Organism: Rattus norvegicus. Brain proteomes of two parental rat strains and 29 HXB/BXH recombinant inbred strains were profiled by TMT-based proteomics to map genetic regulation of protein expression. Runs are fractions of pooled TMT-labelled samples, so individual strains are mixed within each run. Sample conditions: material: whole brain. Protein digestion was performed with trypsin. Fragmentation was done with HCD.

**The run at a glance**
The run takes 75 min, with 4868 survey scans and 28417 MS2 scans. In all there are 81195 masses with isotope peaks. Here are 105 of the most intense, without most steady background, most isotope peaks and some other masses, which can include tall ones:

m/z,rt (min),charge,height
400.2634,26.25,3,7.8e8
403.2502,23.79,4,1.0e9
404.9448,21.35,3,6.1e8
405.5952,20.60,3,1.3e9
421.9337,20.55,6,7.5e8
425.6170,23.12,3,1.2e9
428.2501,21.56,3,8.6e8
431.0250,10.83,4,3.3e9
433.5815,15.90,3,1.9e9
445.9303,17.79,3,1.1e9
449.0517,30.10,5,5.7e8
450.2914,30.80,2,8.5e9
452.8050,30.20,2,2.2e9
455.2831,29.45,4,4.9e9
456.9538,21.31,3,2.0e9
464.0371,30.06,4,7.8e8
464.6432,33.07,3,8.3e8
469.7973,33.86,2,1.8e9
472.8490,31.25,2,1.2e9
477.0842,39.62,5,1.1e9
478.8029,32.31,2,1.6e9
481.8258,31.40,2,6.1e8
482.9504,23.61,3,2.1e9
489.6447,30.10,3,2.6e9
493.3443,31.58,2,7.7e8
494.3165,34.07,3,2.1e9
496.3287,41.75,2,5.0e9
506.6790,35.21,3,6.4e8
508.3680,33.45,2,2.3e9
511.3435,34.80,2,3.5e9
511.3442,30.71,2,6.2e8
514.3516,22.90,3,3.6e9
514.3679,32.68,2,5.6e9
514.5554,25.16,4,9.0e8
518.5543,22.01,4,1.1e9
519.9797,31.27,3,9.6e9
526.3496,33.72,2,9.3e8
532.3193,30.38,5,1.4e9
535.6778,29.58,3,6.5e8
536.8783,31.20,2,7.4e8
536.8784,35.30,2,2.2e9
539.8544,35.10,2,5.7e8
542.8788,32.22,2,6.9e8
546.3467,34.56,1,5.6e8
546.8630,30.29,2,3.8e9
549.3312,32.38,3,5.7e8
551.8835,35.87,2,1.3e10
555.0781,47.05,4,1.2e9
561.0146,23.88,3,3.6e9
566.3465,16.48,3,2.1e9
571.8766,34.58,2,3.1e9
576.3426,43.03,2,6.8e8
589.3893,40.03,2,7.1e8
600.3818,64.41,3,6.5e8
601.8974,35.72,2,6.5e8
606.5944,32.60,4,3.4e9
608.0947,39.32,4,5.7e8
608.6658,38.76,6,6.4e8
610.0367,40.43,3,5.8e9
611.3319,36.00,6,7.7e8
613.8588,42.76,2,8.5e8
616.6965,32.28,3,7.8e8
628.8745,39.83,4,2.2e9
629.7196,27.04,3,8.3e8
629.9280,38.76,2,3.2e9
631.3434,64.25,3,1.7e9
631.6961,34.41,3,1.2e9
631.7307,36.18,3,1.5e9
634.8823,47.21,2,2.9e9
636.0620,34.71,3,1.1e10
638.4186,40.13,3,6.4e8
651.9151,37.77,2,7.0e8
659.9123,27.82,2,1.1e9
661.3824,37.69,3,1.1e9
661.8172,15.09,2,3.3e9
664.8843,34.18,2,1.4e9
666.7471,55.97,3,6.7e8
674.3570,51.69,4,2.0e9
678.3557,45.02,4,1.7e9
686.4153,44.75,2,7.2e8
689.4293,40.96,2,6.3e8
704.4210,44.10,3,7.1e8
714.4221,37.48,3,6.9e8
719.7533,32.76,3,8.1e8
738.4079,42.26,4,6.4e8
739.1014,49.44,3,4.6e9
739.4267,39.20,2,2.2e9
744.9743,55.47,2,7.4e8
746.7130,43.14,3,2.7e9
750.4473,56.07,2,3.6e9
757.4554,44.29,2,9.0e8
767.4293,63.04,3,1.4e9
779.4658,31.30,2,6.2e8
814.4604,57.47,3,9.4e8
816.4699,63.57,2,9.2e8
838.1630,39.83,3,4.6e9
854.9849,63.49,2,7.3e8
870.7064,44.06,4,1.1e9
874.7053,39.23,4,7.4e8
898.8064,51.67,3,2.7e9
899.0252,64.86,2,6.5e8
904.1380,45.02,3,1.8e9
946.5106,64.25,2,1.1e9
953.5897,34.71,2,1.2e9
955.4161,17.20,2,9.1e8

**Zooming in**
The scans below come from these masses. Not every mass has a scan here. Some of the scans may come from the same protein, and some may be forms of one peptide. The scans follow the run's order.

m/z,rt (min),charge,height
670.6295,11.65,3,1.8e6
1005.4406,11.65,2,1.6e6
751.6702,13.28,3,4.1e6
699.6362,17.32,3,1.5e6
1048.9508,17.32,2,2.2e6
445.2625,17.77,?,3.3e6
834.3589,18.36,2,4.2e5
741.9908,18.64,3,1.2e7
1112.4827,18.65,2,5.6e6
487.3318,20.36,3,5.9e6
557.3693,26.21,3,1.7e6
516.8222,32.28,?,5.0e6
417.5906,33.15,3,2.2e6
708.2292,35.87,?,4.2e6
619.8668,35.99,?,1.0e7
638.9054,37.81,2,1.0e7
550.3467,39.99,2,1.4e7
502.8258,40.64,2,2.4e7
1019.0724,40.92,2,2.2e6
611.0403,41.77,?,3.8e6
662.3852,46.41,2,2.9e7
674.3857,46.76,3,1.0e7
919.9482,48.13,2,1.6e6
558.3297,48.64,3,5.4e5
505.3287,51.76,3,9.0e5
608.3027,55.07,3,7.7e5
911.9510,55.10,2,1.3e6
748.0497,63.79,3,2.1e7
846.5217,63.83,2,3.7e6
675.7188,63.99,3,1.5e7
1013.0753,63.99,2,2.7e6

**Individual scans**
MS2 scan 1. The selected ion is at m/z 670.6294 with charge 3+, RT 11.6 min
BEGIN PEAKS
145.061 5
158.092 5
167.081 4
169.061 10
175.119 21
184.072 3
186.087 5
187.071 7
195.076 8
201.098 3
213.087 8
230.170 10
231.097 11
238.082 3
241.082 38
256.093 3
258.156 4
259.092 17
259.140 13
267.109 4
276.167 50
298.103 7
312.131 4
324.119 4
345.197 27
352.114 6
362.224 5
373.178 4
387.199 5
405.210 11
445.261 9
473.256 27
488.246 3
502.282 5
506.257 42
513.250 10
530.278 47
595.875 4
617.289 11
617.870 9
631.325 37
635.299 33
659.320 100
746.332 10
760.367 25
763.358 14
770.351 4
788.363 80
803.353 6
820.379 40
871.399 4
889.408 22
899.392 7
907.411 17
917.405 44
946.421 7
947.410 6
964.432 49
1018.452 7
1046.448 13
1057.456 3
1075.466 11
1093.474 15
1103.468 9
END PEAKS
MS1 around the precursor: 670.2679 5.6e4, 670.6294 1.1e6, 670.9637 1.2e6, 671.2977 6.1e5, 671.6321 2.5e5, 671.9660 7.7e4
First choice: (+229.16)-DQGEEEEGSGQETETR
Confidence: 99%
Protein: ATP-binding cassette sub-family A member 7 (Abca7, Q7TNJ2)
Identified fragments: b4 at 659.320; b5 at 788.363; y2 at 276.167; y9 at 964.432; b3 at 530.278; b6 at 917.405; y4 at 506.257; y7 at 820.379; int. EE-H2O at 241.082; a4 at 631.325; y5 at 635.299; b2 at 473.256; b1 at 345.197; a5 at 760.367; y8-H2O at 889.408; y1 at 175.119; y8 at 907.411; int. EE at 259.092; y10 at 1093.474; y6 at 763.358; y2-NH3 at 259.140; b7 at 1046.448; y3 at 405.210; y10-H2O at 1075.466; int. ET at 231.097; y5-H2O at 617.289; intact tag at 230.170; b3-NH3 at 513.250; int. GE-H2O at 169.061; y6-NH3 at 746.332; b8 at 1103.468; a2 at 445.261; int. ET-H2O at 213.087; a7 at 1018.452; int. GE at 187.071; y9-H2O at 946.421; b6-H2O at 899.392; y7-NH3 at 803.353; y9-NH3 at 947.410; y1-NH3 at 158.092; int. GS at 145.061; int. QG at 186.087; y3-H2O at 387.199; a3 at 502.282; b5-H2O at 770.351; y2-H2O at 258.156; y6-H2O++ at 373.178; y4-H2O at 488.246

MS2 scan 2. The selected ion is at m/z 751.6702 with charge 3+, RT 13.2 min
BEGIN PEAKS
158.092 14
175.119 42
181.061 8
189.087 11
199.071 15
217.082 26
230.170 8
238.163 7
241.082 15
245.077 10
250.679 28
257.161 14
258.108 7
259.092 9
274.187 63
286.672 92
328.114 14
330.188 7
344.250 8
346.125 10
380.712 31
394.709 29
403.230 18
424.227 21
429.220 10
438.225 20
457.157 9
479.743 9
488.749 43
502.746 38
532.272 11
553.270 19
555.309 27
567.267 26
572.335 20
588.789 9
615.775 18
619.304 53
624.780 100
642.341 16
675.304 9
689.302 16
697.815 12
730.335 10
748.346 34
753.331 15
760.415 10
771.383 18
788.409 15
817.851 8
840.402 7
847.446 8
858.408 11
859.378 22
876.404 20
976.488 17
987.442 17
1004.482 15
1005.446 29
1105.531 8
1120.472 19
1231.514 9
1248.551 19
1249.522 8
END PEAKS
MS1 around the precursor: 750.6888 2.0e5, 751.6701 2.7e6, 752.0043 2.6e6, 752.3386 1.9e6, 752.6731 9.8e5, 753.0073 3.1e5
First choice: (+229.16)-RADSESEEDEQESEEVR
Confidence: 99%
Protein: Similar to human chromosome 9 open reading frame 78 (C3h9orf78, D3ZKZ0)
Identified fragments: b9++ at 624.780; b3++ at 286.672; y2 at 274.187; y5 at 619.304; y1 at 175.119; b7++ at 502.746; y6 at 748.346; y8 at 1005.446; b5++ at 394.709; b3-NH3 at 555.309; b8++ at 567.267; int. SE at 217.082; y7-NH3 at 859.378; y7 at 876.404; b6++ at 438.225; b3 at 572.335; b9 at 1248.551; y9 at 1120.472; b5-NH3 at 771.383; y3 at 403.230; b9-H2O++ at 615.775; a7 at 976.488; b10++ at 689.302; b4-NH3 at 642.341; b7 at 1004.482; b11++ at 753.331; b5 at 788.409; int. SE-H2O at 199.071; int. EE-H2O at 241.082; y2-NH3 at 257.161; int. ESE-H2O at 328.114; y1-NH3 at 158.092; y4 at 532.272; int. SE-CO at 189.087; b6-NH3 at 858.408; b6-H2O++ at 429.220; y6-H2O at 730.335; int. ESE at 346.125; a5 at 760.415; int. ED at 245.077; int. EE at 259.092; intact tag at 230.170; b12++ at 817.851; y10 at 1249.522; int. EQ at 258.108; b4++ at 330.188

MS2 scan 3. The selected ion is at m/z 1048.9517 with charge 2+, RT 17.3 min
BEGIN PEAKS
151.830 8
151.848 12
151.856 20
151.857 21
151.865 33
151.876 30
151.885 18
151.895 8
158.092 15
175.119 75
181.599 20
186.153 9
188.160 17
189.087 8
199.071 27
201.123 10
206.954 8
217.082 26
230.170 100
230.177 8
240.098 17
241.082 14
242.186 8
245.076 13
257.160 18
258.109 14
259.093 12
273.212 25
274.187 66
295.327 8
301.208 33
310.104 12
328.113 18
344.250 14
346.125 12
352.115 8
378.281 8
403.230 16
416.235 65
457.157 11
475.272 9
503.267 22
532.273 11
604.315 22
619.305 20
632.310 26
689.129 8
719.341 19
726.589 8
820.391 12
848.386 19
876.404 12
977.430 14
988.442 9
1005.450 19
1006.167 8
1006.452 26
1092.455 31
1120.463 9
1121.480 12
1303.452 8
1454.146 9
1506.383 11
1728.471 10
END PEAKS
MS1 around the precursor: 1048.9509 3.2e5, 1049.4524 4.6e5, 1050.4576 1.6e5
Compared with scan 2, the neutral mass is about 156.10 Da lighter. Recurring here: scan 2's y1, y2, y3, y4, y5, y7 and y8. Shifted by that mass: scan 2's b3 to 416.235 (b2 here), b5 to 632.310 (b4 here), b7 to 848.386 (b6 here), b9 to 1092.455 (b8 here).
First choice: (+229.16)-ADSESEEDEQESEEVR
Confidence: 99%
Protein: Similar to human chromosome 9 open reading frame 78 (C3h9orf78, D3ZKZ0)
Identified fragments: intact tag at 230.170; y1 at 175.119; y2 at 274.187; b2 at 416.235; b1 at 301.208; b8 at 1092.455; int. SE-H2O at 199.071; int. SE at 217.082; b4 at 632.310; a1 at 273.212; b3 at 503.267; a4 at 604.315; y5 at 619.305; b5 at 719.341; y8 at 1005.450; b6 at 848.386; int. ESE-H2O at 328.113; y2-NH3 at 257.160; int. EQ-H2O at 240.098; y3 at 403.230; y1-NH3 at 158.092; int. EQ at 258.109; int. EE-H2O at 241.082; b7 at 977.430; int. ED at 245.076; int. ESE at 346.125; a6 at 820.391; int. EE at 259.093; y7 at 876.404; y4 at 532.273; a3 at 475.272; int. SE-CO at 189.087

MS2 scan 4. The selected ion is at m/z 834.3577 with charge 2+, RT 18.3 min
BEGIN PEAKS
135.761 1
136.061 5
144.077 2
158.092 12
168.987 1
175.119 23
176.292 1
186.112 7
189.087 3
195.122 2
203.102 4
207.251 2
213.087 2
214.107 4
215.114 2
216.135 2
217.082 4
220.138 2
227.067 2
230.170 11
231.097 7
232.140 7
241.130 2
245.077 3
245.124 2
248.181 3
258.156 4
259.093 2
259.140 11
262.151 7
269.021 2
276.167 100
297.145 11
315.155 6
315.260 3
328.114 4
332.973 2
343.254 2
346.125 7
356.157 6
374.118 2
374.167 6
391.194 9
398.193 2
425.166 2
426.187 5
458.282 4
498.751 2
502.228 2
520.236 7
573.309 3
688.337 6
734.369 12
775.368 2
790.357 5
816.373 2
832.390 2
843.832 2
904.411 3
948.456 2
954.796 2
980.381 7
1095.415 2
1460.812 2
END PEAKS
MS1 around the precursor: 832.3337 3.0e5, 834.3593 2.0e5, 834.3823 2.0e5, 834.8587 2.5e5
First choice: (+229.16)-LDDDSEEDEESR
Confidence: 99%
Protein: Splicing factor, suppressor of white-apricot homolog (Sfswap, D3ZTQ1)
Identified fragments: y1 at 175.119; y1-NH3 at 158.092; intact tag at 230.170; y3 at 391.194; y2 at 262.151; y8 at 980.381; int. SEE at 346.125; y4 at 520.236; b4 at 688.337; y3-NH3 at 374.167; b2 at 458.282; int. SEE-H2O at 328.114; a1 at 315.260; b6 at 904.411; b3 at 573.309; y9 at 1095.415; b5 at 775.368; int. EED at 374.118; y4-H2O at 502.228; b1 at 343.254; y2-NH3 at 245.124

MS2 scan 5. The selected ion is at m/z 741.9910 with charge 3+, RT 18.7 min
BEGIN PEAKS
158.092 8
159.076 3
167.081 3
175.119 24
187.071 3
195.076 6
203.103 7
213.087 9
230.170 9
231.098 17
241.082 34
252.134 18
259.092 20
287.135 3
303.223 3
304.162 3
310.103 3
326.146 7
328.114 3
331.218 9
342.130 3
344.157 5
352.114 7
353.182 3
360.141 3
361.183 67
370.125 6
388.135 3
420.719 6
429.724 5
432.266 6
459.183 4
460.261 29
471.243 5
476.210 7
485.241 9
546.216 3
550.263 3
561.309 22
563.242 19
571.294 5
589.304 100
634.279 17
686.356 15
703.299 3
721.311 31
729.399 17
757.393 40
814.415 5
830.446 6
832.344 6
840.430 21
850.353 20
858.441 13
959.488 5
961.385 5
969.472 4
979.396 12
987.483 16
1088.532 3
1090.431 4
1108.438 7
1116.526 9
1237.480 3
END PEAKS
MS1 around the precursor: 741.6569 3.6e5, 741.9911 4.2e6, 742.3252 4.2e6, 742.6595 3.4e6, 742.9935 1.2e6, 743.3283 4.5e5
First choice: (+229.16)-TEEPATEEEEESASDGER
Confidence: 99%
Protein: Striatin interacting protein 2 (Strip2, A0A8I6G7M4)
Identified fragments: b3 at 589.304; y3 at 361.183; b5 at 757.393; int. EE-H2O at 241.082; y7 at 721.311; b2 at 460.261; y1 at 175.119; a3 at 561.309; b6-H2O at 840.430; int. EE at 259.092; y8 at 850.353; y5 at 563.242; a5 at 729.399; int. TE at 231.098; y6 at 634.279; b7 at 987.483; b4 at 686.356; b6 at 858.441; y9 at 979.396; int. TE-H2O at 213.087; b8 at 1116.526; intact tag at 230.170; b1 at 331.218; y1-NH3 at 158.092; y4 at 476.210; y10 at 1108.438; int. TE-CO at 203.103; a6 at 830.446; a2 at 432.266; y8-H2O at 832.344; int. EEE-H2O at 370.125; y3-NH3 at 344.157; b3-H2O at 571.294; a7 at 959.488; y9-H2O at 961.385; y4-NH3 at 459.183; b7-H2O at 969.472; y10-H2O at 1090.431; int. GE at 187.071; int. SA at 159.076; y7-H2O at 703.299; int. TEE at 360.141; int. TEE-H2O at 342.130; a1 at 303.223; int. EEE at 388.135; a8 at 1088.532; y2-NH3 at 287.135; y2 at 304.162; y5-NH3 at 546.216; y11 at 1237.480

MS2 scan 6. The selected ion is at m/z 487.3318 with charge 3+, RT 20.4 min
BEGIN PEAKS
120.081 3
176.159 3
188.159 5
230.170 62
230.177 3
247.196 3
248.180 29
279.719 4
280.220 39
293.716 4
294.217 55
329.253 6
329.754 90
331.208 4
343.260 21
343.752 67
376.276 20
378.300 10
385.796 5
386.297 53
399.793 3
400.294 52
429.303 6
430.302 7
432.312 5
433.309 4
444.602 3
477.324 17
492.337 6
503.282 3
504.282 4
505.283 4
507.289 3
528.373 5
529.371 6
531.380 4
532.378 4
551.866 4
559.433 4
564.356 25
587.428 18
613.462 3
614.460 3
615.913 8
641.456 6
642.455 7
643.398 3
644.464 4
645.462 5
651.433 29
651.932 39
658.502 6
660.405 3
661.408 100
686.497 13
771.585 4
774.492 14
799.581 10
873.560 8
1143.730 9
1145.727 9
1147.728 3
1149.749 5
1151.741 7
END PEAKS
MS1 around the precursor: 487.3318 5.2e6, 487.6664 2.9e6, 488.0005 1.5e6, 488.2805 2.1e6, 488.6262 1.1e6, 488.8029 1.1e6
First choice: (+229.16)-K(+229.16)VLPSTK(+229.16)
Confidence: 99%
Protein: Alsin (Als2, P0C5Y8)
Identified fragments: y4 at 661.408; b2++ at 343.752; intact tag at 230.170; b1++ at 294.217; b3++ at 400.294; y3 at 564.356; y1 at 376.276; b1 at 587.428; y2 at 477.324; y5 at 774.492; b2 at 686.497; b3 at 799.581; y6 at 873.560; b5++ at 492.337; a2 at 658.502; y4++ at 331.208; a1 at 559.433; a3 at 771.585; y4-H2O at 643.398

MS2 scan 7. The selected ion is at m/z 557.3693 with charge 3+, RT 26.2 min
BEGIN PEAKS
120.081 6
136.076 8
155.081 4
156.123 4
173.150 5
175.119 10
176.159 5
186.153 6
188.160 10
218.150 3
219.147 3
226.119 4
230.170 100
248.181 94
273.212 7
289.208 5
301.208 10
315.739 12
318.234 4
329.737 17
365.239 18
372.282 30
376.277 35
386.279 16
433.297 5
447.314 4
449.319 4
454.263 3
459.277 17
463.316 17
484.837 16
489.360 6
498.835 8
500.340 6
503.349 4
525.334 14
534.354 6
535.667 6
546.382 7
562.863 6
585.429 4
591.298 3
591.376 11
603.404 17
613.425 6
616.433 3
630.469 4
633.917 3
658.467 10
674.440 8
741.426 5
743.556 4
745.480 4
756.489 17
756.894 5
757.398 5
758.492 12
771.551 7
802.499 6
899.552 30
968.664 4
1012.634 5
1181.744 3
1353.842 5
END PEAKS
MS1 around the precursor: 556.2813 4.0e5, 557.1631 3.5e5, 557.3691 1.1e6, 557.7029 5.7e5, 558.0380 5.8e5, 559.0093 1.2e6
First choice: (+229.16)-AK(+229.16)LPGAAGGLK(+229.16)
Confidence: 99%
Protein: Family with sequence similarity 217, member B (Fam217b, D3ZSF0)
Identified fragments: intact tag at 230.170; y1 at 376.277; y8 at 899.552; b2++ at 329.737; b5++ at 463.316; y4 at 603.404; b3++ at 386.279; b9++ at 591.376; b1 at 301.208; b2 at 658.467; b6++ at 498.835; y5 at 674.440; y3 at 546.382; a1 at 273.212; b3 at 771.551; y7 at 802.499; y2 at 489.360; b8++ at 562.863; b7++ at 534.354; y9 at 1012.634; int. PGA at 226.119; a3 at 743.556; y6 at 745.480; a2 at 630.469; b9 at 1181.744

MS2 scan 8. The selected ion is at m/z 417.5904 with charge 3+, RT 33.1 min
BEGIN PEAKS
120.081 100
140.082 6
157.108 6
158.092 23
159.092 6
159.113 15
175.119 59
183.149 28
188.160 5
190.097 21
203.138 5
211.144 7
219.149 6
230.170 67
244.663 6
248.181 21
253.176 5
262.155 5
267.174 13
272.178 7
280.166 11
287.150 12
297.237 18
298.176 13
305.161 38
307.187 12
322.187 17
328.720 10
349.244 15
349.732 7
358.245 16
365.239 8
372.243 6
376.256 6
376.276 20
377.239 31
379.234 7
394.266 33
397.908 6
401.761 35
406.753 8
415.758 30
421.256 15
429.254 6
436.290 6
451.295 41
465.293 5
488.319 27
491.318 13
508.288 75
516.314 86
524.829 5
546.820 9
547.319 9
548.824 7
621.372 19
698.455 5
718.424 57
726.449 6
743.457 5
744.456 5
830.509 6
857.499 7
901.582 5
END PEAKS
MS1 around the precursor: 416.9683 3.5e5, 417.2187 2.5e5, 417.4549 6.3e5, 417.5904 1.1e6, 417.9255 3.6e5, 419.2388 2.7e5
First choice: (+229.16)-FRPISVFR
Confidence: 99%
Protein: DDB1 and CUL4 associated factor 1 (Dcaf1, A0ABK0L5X1)
Identified fragments: immonium F at 120.081; b2-NH3 at 516.314; y4 at 508.288; intact tag at 230.170; y1 at 175.119; y6 at 718.424; y2-NH3 at 305.161; b1 at 377.239; b5++ at 415.758; int. PI-CO at 183.149; y1-NH3 at 158.092; y5 at 621.372; y2 at 322.187; a1 at 349.244; y3 at 421.256; int. PIS at 298.176; b2++ at 267.174; b3-NH3++ at 307.187; int. PIS-H2O at 280.166; b5-H2O++ at 406.753; y7-NH3 at 857.499; int. PI at 211.144; b4-NH3 at 726.449; b5 at 830.509; b4++ at 372.243; y1-H2O at 157.108; y7-NH3++ at 429.254; b6++ at 465.293

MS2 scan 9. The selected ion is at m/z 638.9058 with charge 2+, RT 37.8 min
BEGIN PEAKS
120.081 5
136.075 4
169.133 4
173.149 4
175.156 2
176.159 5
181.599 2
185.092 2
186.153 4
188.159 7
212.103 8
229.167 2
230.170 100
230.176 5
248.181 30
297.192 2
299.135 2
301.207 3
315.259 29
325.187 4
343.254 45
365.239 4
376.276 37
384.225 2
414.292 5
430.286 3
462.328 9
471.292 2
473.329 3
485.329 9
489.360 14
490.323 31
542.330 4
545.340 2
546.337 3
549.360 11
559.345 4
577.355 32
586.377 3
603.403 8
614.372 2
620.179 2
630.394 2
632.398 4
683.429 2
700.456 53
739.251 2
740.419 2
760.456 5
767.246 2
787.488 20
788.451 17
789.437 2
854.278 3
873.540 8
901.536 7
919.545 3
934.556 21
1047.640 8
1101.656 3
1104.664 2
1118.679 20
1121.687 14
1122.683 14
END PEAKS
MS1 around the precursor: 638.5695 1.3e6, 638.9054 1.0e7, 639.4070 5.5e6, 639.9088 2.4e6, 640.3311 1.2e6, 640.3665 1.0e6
First choice: (+229.16)-LFSPNIK(+229.16)
Confidence: 99%
Protein: Protein MON2 homolog (Mon2, D3ZCG3)
Identified fragments: intact tag at 230.170; y4 at 700.456; b1 at 343.254; y1 at 376.276; b3 at 577.355; b2 at 490.323; a1 at 315.259; y6 at 934.556; y5 at 787.488; b5 at 788.451; y2 at 489.360; a3 at 549.360; a2 at 462.328; a6 at 873.540; int. PN at 212.103; y3 at 603.403; b6 at 901.536; immonium F at 120.081; a5 at 760.456; b3-H2O at 559.345; int. PNI at 325.187; y3-NH3 at 586.377; int. SP at 185.092; y4-NH3 at 683.429; int. SPN at 299.135; prec-NH3++ at 630.394

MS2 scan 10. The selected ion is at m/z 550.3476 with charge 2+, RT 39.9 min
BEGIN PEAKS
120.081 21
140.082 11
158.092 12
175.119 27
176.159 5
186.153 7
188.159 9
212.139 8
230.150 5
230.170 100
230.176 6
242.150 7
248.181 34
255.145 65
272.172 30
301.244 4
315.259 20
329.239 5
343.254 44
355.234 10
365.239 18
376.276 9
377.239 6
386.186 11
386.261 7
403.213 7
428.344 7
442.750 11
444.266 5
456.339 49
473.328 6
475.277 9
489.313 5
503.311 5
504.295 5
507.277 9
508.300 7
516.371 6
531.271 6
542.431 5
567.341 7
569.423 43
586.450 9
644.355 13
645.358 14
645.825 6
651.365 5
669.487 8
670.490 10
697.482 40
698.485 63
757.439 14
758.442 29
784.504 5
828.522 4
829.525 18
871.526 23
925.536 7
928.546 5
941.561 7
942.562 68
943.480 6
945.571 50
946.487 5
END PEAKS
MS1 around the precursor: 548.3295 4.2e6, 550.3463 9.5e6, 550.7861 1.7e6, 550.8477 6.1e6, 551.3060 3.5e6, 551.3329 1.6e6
First choice: (+229.16)-LIIQMPR
Confidence: 60%
Alternatives: (+229.16)-LILQMPR (prob. 40%)
Protein: Ubiquitin carboxyl-terminal hydrolase CYLD (Cyld, Q66H62) (or a close relative)
Identified fragments (best match): intact tag at 230.170; y2-NH3 at 255.145; b2 at 456.339; b1 at 343.254; b3 at 569.423; b4 at 697.482; y2 at 272.172; y1 at 175.119; a1 at 315.259; y6 at 757.439; y5 at 644.355; y1-NH3 at 158.092; y3-NH3 at 386.186; int. IIQ at 355.234; a4 at 669.487; y3 at 403.213; a2 at 428.344; y4 at 531.271; b5 at 828.522

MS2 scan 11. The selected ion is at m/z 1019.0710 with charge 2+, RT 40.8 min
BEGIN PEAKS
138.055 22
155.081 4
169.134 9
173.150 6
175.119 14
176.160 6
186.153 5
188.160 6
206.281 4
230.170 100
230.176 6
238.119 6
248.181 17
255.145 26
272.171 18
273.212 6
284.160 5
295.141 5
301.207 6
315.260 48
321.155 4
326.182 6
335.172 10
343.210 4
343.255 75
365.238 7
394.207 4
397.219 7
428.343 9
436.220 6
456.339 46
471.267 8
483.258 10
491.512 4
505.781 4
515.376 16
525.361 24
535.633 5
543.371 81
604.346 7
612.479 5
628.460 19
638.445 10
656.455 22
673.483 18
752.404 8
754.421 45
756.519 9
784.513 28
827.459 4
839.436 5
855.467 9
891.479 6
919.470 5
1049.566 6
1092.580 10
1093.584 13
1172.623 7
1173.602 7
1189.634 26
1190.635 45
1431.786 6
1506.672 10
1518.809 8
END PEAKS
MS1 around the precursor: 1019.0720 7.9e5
First choice: (+229.16)-LLSLQPPGM(+15.99)TPVSQAPR
Confidence: 99%
Protein: Coronin-7 (Coro7, O35828)
Identified fragments: intact tag at 230.170; b3 at 543.371; b1 at 343.255; a1 at 315.260; b2 at 456.339; y7 at 754.421; b5 at 784.513; y12-CH4SO at 1189.634; y2-NH3 at 255.145; b3-H2O at 525.361; b4 at 656.455; a4 at 628.460; y2 at 272.171; a3 at 515.376; y1 at 175.119; y11-CH4SO M+1 at 1093.584; y11-CH4SO at 1092.580; b4-H2O at 638.445; int. PVSQA at 483.258; a5 at 756.519; a2 at 428.343; y8 at 855.467; y4 at 471.267; y3-NH3 at 326.182; int. PVS at 284.160; y16-NH3++ at 839.436; int. PG at 155.081; y3 at 343.210

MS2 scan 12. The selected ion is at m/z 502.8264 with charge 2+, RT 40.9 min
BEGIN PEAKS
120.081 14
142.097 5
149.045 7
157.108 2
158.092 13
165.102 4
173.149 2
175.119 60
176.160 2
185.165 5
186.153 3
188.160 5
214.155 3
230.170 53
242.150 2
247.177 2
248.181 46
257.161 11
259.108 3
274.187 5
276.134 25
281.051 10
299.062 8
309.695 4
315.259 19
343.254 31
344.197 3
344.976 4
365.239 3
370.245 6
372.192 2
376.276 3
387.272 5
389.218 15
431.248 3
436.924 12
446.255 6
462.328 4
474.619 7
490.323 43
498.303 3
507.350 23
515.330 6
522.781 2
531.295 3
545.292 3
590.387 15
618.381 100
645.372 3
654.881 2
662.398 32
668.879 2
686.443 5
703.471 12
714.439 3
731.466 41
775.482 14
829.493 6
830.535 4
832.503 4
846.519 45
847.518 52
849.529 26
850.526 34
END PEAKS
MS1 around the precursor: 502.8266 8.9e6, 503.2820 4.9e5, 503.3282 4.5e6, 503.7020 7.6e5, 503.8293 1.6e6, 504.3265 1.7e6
First choice: (+229.16)-LFGAIVR
Confidence: 90%
Protein: BTB (POZ) domain containing 1 (Btbd1, Q5RKI2)
Identified fragments: b4 at 618.381; y1 at 175.119; intact tag at 230.170; b2 at 490.323; b5 at 731.466; y6 at 662.398; b1 at 343.254; int. FGA at 276.134; a1 at 315.259; a4 at 590.387; int. FGAI at 389.218; immonium F at 120.081; y1-NH3 at 158.092; a5 at 703.471; y2-NH3 at 257.161; y3-NH3 at 370.245; y5 at 515.330; y2 at 274.187; y3 at 387.272; b6 at 830.535; a2 at 462.328; y6-NH3 at 645.372; y5-NH3 at 498.303; y1-H2O at 157.108; int. GAI at 242.150

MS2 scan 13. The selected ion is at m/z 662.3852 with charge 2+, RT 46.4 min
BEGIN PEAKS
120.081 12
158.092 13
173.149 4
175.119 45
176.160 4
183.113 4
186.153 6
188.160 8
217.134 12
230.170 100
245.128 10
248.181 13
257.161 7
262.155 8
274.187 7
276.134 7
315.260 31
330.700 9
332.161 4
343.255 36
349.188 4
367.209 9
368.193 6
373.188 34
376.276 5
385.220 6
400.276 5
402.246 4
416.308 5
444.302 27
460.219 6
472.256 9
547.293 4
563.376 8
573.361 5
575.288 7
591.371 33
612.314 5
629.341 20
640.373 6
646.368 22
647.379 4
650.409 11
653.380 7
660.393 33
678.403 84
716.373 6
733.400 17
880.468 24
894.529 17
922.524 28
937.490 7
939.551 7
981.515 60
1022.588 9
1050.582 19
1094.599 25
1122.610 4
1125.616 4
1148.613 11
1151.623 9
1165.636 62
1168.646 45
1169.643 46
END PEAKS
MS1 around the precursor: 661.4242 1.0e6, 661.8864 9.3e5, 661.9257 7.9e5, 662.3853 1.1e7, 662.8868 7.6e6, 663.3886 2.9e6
First choice: (+229.16)-LTFSPFQVR
Confidence: 99%
Protein: Alpha-mannosidase 2C1 (Man2c1, P21139)
Identified fragments: intact tag at 230.170; b4 at 678.403; y8 at 981.515; y1 at 175.119; b1 at 343.255; int. PFQ at 373.188; b3 at 591.371; b4-H2O at 660.393; a1 at 315.260; b6 at 922.524; b2 at 444.302; y7 at 880.468; y5 at 646.368; y5-NH3 at 629.341; b7 at 1050.582; a6 at 894.529; y6 at 733.400; y1-NH3 at 158.092; int. PF-CO at 217.134; immonium F at 120.081; a4 at 650.409; int. PF at 245.128; int. PFQV at 472.256; a7 at 1022.588; a3 at 563.376; y2-NH3 at 257.161; y2 at 274.187; prec-H2O++ at 653.380; int. FQ at 276.134; int. SPFQ at 460.219; y6-NH3 at 716.373; y3-NH3 at 385.220; a2 at 416.308; b3-H2O at 573.361; int. FSP at 332.161; y3 at 402.246

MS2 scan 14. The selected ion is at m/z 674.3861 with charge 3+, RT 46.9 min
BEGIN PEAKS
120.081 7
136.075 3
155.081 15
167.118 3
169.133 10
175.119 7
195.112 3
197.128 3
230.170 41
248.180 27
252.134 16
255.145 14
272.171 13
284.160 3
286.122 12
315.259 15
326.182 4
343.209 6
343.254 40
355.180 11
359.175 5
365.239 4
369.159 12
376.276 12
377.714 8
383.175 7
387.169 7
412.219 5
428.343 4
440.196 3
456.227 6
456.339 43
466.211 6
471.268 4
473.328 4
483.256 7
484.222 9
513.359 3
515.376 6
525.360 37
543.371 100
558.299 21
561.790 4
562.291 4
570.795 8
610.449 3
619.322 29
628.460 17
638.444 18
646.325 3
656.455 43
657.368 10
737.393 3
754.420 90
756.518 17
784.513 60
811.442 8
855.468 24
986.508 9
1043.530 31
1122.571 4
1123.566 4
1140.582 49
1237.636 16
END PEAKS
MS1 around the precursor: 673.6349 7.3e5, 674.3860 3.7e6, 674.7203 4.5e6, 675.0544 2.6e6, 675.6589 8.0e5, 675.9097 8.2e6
Compared with scan 11, this peptide measures about 15.99 Da lighter. Recurring here: that scan's b4, b5, y1, y2, y3, y4, y7 and y8.
First choice: (+229.16)-LLSLQPPGMTPVSQAPR
Confidence: 99%
Protein: Coronin-7 (Coro7, O35828)
Identified fragments: b3 at 543.371; y7 at 754.420; b5 at 784.513; y11 at 1140.582; b4 at 656.455; b2 at 456.339; intact tag at 230.170; b1 at 343.254; b3-H2O at 525.360; y10 at 1043.530; y12++ at 619.322; y8 at 855.468; y5 at 558.299; b4-H2O at 638.444; a5 at 756.518; a4 at 628.460; int. PPG at 252.134; y12 at 1237.636; a1 at 315.259; int. PG at 155.081; y2-NH3 at 255.145; y2 at 272.171; int. PGM at 286.122; int. PV-CO at 169.133; y6 at 657.368; y9 at 986.508; int. PPGMT at 484.222; y11++ at 570.795; y7++ at 377.714; int. PVSQA at 483.256; int. PGMT at 387.169; y1 at 175.119; int. PPGM at 383.175; y3 at 343.209; a3 at 515.376; int. PVSQ at 412.219; y3-NH3 at 326.182; y11-NH3 at 1123.566; y11-H2O at 1122.571; y4 at 471.268; a2 at 428.343; y11-H2O++ M+1 at 562.291; y11-H2O++ at 561.790; int. PP-CO at 167.118; y7-NH3 at 737.393; int. PP at 195.112; int. PV at 197.128; int. PVS at 284.160

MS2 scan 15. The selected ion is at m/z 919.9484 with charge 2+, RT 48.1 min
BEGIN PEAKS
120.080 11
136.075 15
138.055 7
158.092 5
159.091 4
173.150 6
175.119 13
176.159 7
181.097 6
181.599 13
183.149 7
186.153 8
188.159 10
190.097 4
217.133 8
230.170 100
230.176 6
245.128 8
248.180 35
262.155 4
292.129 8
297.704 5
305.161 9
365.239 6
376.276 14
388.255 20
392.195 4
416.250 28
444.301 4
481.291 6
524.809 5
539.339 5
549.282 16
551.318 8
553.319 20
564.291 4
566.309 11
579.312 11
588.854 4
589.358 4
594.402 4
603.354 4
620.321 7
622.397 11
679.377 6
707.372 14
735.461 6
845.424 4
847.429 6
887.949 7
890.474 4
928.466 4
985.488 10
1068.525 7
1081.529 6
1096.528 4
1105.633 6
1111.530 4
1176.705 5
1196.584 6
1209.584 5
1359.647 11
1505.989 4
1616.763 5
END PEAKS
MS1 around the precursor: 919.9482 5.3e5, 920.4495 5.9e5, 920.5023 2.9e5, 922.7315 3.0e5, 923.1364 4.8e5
First choice: (+229.16)-WYQM(+15.99)GAYQPFFR
Confidence: 99%
Protein: Glucosidase II alpha subunit (Ganab, D3ZAN3)
Identified fragments: intact tag at 230.170; b1 at 416.250; a1 at 388.255; y4-NH3 at 549.282; immonium Y at 136.075; b3 at 707.372; y1 at 175.119; y11-CH4SO at 1359.647; b2 at 579.312; y4 at 566.309; immonium F at 120.080; y8 at 985.488; y2-NH3 at 305.161; a2 at 551.318; int. GAY at 292.129; y9-CH4SO at 1068.525; prec-CH4SO++ at 887.949; y10-CH4SO at 1196.584; a3 at 679.377; b7-CH4SO at 1081.529; b5-CH4SO at 847.429; b8-CH4SO at 1209.584; y1-NH3 at 158.092; immonium W at 159.091; y7 at 928.466; int. PFF at 392.195

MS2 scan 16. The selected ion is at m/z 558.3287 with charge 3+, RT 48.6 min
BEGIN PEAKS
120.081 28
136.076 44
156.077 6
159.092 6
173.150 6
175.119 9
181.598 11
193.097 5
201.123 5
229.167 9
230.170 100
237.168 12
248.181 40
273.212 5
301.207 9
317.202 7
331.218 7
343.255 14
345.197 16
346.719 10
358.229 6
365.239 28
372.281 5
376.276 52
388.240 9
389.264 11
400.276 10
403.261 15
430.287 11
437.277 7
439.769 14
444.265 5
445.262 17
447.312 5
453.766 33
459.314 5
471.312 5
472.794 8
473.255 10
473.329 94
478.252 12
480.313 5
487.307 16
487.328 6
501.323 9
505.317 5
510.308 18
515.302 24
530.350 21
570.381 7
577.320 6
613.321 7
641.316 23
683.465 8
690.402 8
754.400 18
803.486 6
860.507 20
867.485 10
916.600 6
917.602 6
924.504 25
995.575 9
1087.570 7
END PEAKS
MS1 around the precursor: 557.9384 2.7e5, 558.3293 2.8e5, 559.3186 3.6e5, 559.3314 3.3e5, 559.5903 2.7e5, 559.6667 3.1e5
First choice: (+229.16)-TM(+15.99)YLLGYIPK(+229.16)
Confidence: 95%
Protein: Coatomer subunit beta' (Copb2, O35142)
Identified fragments: intact tag at 230.170; y2 at 473.329; y1 at 376.276; immonium Y at 136.076; b6 at 924.504; b3 at 641.316; b6-CH4SO at 860.507; b4 at 754.400; y2++ at 237.168; b2 at 478.252; b5 at 867.485; b4-CH4SO at 690.402; a3 at 613.321; b7 at 1087.570; b1 at 331.218; b3-CH4SO at 577.320; b5-CH4SO at 803.486

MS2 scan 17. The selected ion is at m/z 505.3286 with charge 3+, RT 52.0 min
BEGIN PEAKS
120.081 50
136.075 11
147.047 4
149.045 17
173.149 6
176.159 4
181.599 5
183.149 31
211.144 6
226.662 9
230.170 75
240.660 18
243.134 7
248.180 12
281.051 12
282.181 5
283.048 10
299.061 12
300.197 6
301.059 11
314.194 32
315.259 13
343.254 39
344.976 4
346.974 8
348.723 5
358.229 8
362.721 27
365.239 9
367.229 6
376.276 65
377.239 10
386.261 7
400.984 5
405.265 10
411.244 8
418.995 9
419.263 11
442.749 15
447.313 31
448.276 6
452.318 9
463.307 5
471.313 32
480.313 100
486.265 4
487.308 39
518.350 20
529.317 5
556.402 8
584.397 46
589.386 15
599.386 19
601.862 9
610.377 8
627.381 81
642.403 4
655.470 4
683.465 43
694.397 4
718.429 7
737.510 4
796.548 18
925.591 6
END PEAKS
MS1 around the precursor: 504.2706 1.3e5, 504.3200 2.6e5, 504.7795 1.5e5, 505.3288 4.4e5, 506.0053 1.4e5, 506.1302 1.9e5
First choice: (+229.16)-LQLVLEAAAK(+229.16)
Confidence: 99%
Protein: Serine/Arginine-related protein 53 (Rsrc1, Q5PPJ2)
Identified fragments: intact tag at 230.170; y1 at 376.276; b3 at 584.397; b4 at 683.465; b1 at 343.254; b2 at 471.313; y2 at 447.313; y3 at 518.350; b5 at 796.548; y4 at 589.386; a1 at 315.259; a3 at 556.402; y5 at 718.429; b6 at 925.591; a4 at 655.470

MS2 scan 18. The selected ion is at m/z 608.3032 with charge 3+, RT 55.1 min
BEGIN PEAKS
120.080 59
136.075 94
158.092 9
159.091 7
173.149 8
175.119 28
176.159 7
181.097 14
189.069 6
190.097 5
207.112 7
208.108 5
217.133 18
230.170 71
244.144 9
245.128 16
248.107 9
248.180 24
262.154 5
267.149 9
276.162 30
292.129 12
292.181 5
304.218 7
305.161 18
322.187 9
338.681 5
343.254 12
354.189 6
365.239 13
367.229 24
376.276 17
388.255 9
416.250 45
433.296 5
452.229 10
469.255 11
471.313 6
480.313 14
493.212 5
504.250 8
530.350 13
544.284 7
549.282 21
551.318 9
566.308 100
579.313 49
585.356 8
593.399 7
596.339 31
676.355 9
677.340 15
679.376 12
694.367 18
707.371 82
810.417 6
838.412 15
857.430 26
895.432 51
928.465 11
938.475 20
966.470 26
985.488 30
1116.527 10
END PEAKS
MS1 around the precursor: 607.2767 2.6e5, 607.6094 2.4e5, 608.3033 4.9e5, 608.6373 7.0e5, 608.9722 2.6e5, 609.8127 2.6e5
Compared with scan 15, the neutral mass is about 15.99 Da lighter. Recurring here: that scan's b1, b2, b3, y1, y4, y7 and y8.
First choice: (+229.16)-WYQMGAYQPFFR
Confidence: 99%
Protein: Glucosidase II alpha subunit (Ganab, D3ZAN3)
Identified fragments: y4 at 566.308; immonium Y at 136.075; b3 at 707.371; intact tag at 230.170; immonium F at 120.080; b5 at 895.432; b2 at 579.313; b1 at 416.250; y8 at 985.488; y1 at 175.119; b6 at 966.470; y6 at 857.430; y4-NH3 at 549.282; a6 at 938.475; y2-NH3 at 305.161; y5 at 694.367; int. PF-CO at 217.133; int. PF at 245.128; y5-NH3 at 677.340; b4 at 838.412; int. YQ at 292.129; a3 at 679.376; y7 at 928.465; y3 at 469.255; y3-NH3 at 452.229; y9 at 1116.527; a2 at 551.318; y2 at 322.187; a1 at 388.255; y1-NH3 at 158.092; immonium W at 159.091; int. MG at 189.069; a4 at 810.417

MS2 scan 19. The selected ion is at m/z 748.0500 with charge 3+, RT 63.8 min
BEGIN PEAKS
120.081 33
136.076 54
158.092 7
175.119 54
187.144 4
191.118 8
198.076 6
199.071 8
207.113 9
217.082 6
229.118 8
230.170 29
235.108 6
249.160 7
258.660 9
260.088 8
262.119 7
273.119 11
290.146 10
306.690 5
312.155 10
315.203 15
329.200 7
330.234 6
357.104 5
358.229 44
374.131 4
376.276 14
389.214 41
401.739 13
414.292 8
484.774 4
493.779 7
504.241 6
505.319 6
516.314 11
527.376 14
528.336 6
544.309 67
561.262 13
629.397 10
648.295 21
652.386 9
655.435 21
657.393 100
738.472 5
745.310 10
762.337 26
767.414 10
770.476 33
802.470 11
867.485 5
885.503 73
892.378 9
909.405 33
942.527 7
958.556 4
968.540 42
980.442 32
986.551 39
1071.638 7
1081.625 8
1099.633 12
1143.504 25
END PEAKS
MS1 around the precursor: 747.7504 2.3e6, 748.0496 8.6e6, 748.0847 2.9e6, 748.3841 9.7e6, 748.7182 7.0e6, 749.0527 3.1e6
First choice: (+229.16)-QWLIDTLYAFNSGDVDR
Confidence: 99%
Protein: 26S proteasome non-ATPase regulatory subunit 13 (Psmd13, B0BN93)
Identified fragments: b3 at 657.393; b5 at 885.503; b2 at 544.309; immonium Y at 136.076; y1 at 175.119; b1 at 358.229; b6-H2O at 968.540; y3 at 389.214; b6 at 986.551; y8 at 909.405; b4 at 770.476; immonium F at 120.081; y9 at 980.442; intact tag at 230.170; y7 at 762.337; y10 at 1143.504; y6 at 648.295; y5 at 561.262; b7 at 1099.633; a2 at 516.314; y2-NH3 at 273.119; y2 at 290.146; a3 at 629.397; y7-NH3 at 745.310; y8-NH3 at 892.378; int. YA-CO at 207.113; int. ID at 229.118; int. SGD at 260.088; b7-H2O at 1081.625; int. DT-H2O at 199.071; int. FN at 262.119; y1-NH3 at 158.092; a7 at 1071.638; int. YA at 235.108; y4 at 504.241; a1 at 330.234; int. DT at 217.082; b5-H2O at 867.485; int. NSGD at 374.131; a6 at 958.556

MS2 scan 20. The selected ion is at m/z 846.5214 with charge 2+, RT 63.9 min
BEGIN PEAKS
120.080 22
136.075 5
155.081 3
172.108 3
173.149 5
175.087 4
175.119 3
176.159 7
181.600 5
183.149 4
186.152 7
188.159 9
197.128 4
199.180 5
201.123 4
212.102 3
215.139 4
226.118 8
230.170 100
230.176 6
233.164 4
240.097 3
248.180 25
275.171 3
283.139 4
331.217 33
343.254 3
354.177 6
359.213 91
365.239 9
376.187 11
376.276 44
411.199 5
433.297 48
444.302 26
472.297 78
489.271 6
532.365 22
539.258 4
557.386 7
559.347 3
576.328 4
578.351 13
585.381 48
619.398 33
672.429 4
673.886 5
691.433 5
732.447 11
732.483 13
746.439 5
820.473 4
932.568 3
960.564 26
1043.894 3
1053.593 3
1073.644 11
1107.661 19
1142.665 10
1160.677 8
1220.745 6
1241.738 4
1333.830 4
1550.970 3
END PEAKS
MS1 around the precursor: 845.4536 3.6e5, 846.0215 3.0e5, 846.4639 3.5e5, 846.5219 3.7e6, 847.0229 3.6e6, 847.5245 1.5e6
First choice: (+229.16)-EIIFDLLSVGK(+229.16)
Confidence: 99%
Protein: FRY like transcription coactivator (Fryl, D3ZQY4)
Identified fragments: intact tag at 230.170; b1 at 359.213; b2 at 472.297; y2 at 433.297; b3 at 585.381; y1 at 376.276; a1 at 331.217; y4 at 619.398; b6 at 960.564; a2 at 444.302; immonium F at 120.080; y3 at 532.365; y8 at 1107.661; y5 at 732.483; b4 at 732.447; b7 at 1073.644; int. IFD at 376.187; b8-H2O at 1142.665; b8 at 1160.677; a3 at 557.386; int. IIFD at 489.271; y9 at 1220.745; y10 at 1333.830; b9-H2O at 1241.738; int. LS at 201.123; a6 at 932.568

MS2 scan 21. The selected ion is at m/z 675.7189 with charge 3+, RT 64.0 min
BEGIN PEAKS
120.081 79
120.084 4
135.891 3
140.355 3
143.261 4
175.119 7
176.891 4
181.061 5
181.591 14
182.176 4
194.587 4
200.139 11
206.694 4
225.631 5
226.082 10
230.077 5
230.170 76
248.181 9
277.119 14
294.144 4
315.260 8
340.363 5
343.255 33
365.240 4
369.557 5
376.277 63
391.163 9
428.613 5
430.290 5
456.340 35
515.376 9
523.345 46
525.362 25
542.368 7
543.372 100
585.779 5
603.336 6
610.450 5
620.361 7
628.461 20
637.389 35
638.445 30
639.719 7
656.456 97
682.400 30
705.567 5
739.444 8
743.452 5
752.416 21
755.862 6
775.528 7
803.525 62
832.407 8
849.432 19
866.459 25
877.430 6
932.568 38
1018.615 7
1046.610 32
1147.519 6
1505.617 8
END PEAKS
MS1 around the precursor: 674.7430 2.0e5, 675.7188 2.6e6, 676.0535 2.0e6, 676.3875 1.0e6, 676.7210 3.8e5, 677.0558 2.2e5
First choice: (+229.16)-LLSIFENINDNFK(+229.16)
Confidence: 99%
Protein: Armadillo repeat-containing X-linked protein 3 (Armcx3, Q5XID7)
Identified fragments: b3 at 543.372; b4 at 656.456; immonium F at 120.081; intact tag at 230.170; y1 at 376.277; b5 at 803.525; y2 at 523.345; b6 at 932.568; b2 at 456.340; y3 at 637.389; b1 at 343.255; b7 at 1046.610; b4-H2O at 638.445; y5 at 866.459; b3-H2O at 525.362; y4 at 752.416; a4 at 628.461; y5-NH3 at 849.432; int. FE at 277.119; a3 at 515.376; int. FEN at 391.163; a1 at 315.260; a7 at 1018.615; y3-NH3 at 620.361; a5 at 775.528; int. ND at 230.077

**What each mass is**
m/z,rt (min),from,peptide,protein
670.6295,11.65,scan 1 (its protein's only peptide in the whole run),(+229.16)-DQGEEEEGSGQETETR,Abca7 (rests on one peptide)
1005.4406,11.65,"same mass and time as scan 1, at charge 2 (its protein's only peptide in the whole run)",(+229.16)-DQGEEEEGSGQETETR,Abca7 (rests on one peptide)
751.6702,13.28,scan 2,(+229.16)-RADSESEEDEQESEEVR,C3h9orf78
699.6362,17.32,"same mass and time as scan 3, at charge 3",(+229.16)-ADSESEEDEQESEEVR,C3h9orf78
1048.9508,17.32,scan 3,(+229.16)-ADSESEEDEQESEEVR,C3h9orf78
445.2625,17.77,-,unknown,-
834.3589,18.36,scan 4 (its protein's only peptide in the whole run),(+229.16)-LDDDSEEDEESR,Sfswap (rests on one peptide)
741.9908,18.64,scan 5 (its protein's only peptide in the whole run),(+229.16)-TEEPATEEEEESASDGER,Strip2 (rests on one peptide)
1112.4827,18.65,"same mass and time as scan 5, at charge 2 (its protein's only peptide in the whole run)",(+229.16)-TEEPATEEEEESASDGER,Strip2 (rests on one peptide)
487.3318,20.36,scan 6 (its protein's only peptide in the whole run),(+229.16)-K(+229.16)VLPSTK(+229.16),Als2 (rests on one peptide)
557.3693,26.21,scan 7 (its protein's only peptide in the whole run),(+229.16)-AK(+229.16)LPGAAGGLK(+229.16),Fam217b (rests on one peptide)
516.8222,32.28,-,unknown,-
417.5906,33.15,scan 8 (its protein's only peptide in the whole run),(+229.16)-FRPISVFR,Dcaf1 (rests on one peptide)
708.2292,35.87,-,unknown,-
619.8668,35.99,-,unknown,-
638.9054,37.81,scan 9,(+229.16)-LFSPNIK(+229.16),Mon2
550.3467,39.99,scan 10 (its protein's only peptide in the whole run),(+229.16)-LIIQMPR (I or L uncertain),Cyld (or a close relative) (rests on one peptide)
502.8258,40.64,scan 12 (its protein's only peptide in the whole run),(+229.16)-LFGAIVR,Btbd1 (rests on one peptide)
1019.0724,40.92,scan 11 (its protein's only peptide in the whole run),(+229.16)-LLSLQPPGM(+15.99)TPVSQAPR,Coro7 (rests on one peptide)
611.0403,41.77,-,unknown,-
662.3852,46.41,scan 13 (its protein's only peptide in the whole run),(+229.16)-LTFSPFQVR,Man2c1 (rests on one peptide)
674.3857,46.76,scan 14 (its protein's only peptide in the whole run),(+229.16)-LLSLQPPGMTPVSQAPR,Coro7 (rests on one peptide)
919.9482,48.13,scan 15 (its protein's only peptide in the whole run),(+229.16)-WYQM(+15.99)GAYQPFFR,Ganab (rests on one peptide)
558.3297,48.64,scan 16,(+229.16)-TM(+15.99)YLLGYIPK(+229.16),Copb2
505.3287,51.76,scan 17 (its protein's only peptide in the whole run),(+229.16)-LQLVLEAAAK(+229.16),Rsrc1 (rests on one peptide)
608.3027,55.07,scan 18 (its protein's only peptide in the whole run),(+229.16)-WYQMGAYQPFFR,Ganab (rests on one peptide)
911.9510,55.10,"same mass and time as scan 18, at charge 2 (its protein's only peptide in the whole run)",(+229.16)-WYQMGAYQPFFR,Ganab (rests on one peptide)
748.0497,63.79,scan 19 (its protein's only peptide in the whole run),(+229.16)-QWLIDTLYAFNSGDVDR,Psmd13 (rests on one peptide)
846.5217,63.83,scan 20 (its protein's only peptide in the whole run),(+229.16)-EIIFDLLSVGK(+229.16),Fryl (rests on one peptide)
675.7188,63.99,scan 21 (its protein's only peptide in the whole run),(+229.16)-LLSIFENINDNFK(+229.16),Armcx3 (rests on one peptide)
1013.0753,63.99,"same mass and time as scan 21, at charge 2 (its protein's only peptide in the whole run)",(+229.16)-LLSIFENINDNFK(+229.16),Armcx3 (rests on one peptide)

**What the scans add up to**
- Scans 2 and 3: 2 peptides of Similar to human chromosome 9 open reading frame 78 (C3h9orf78, D3ZKZ0). These scans cover residues 12-28 of its 316 residues.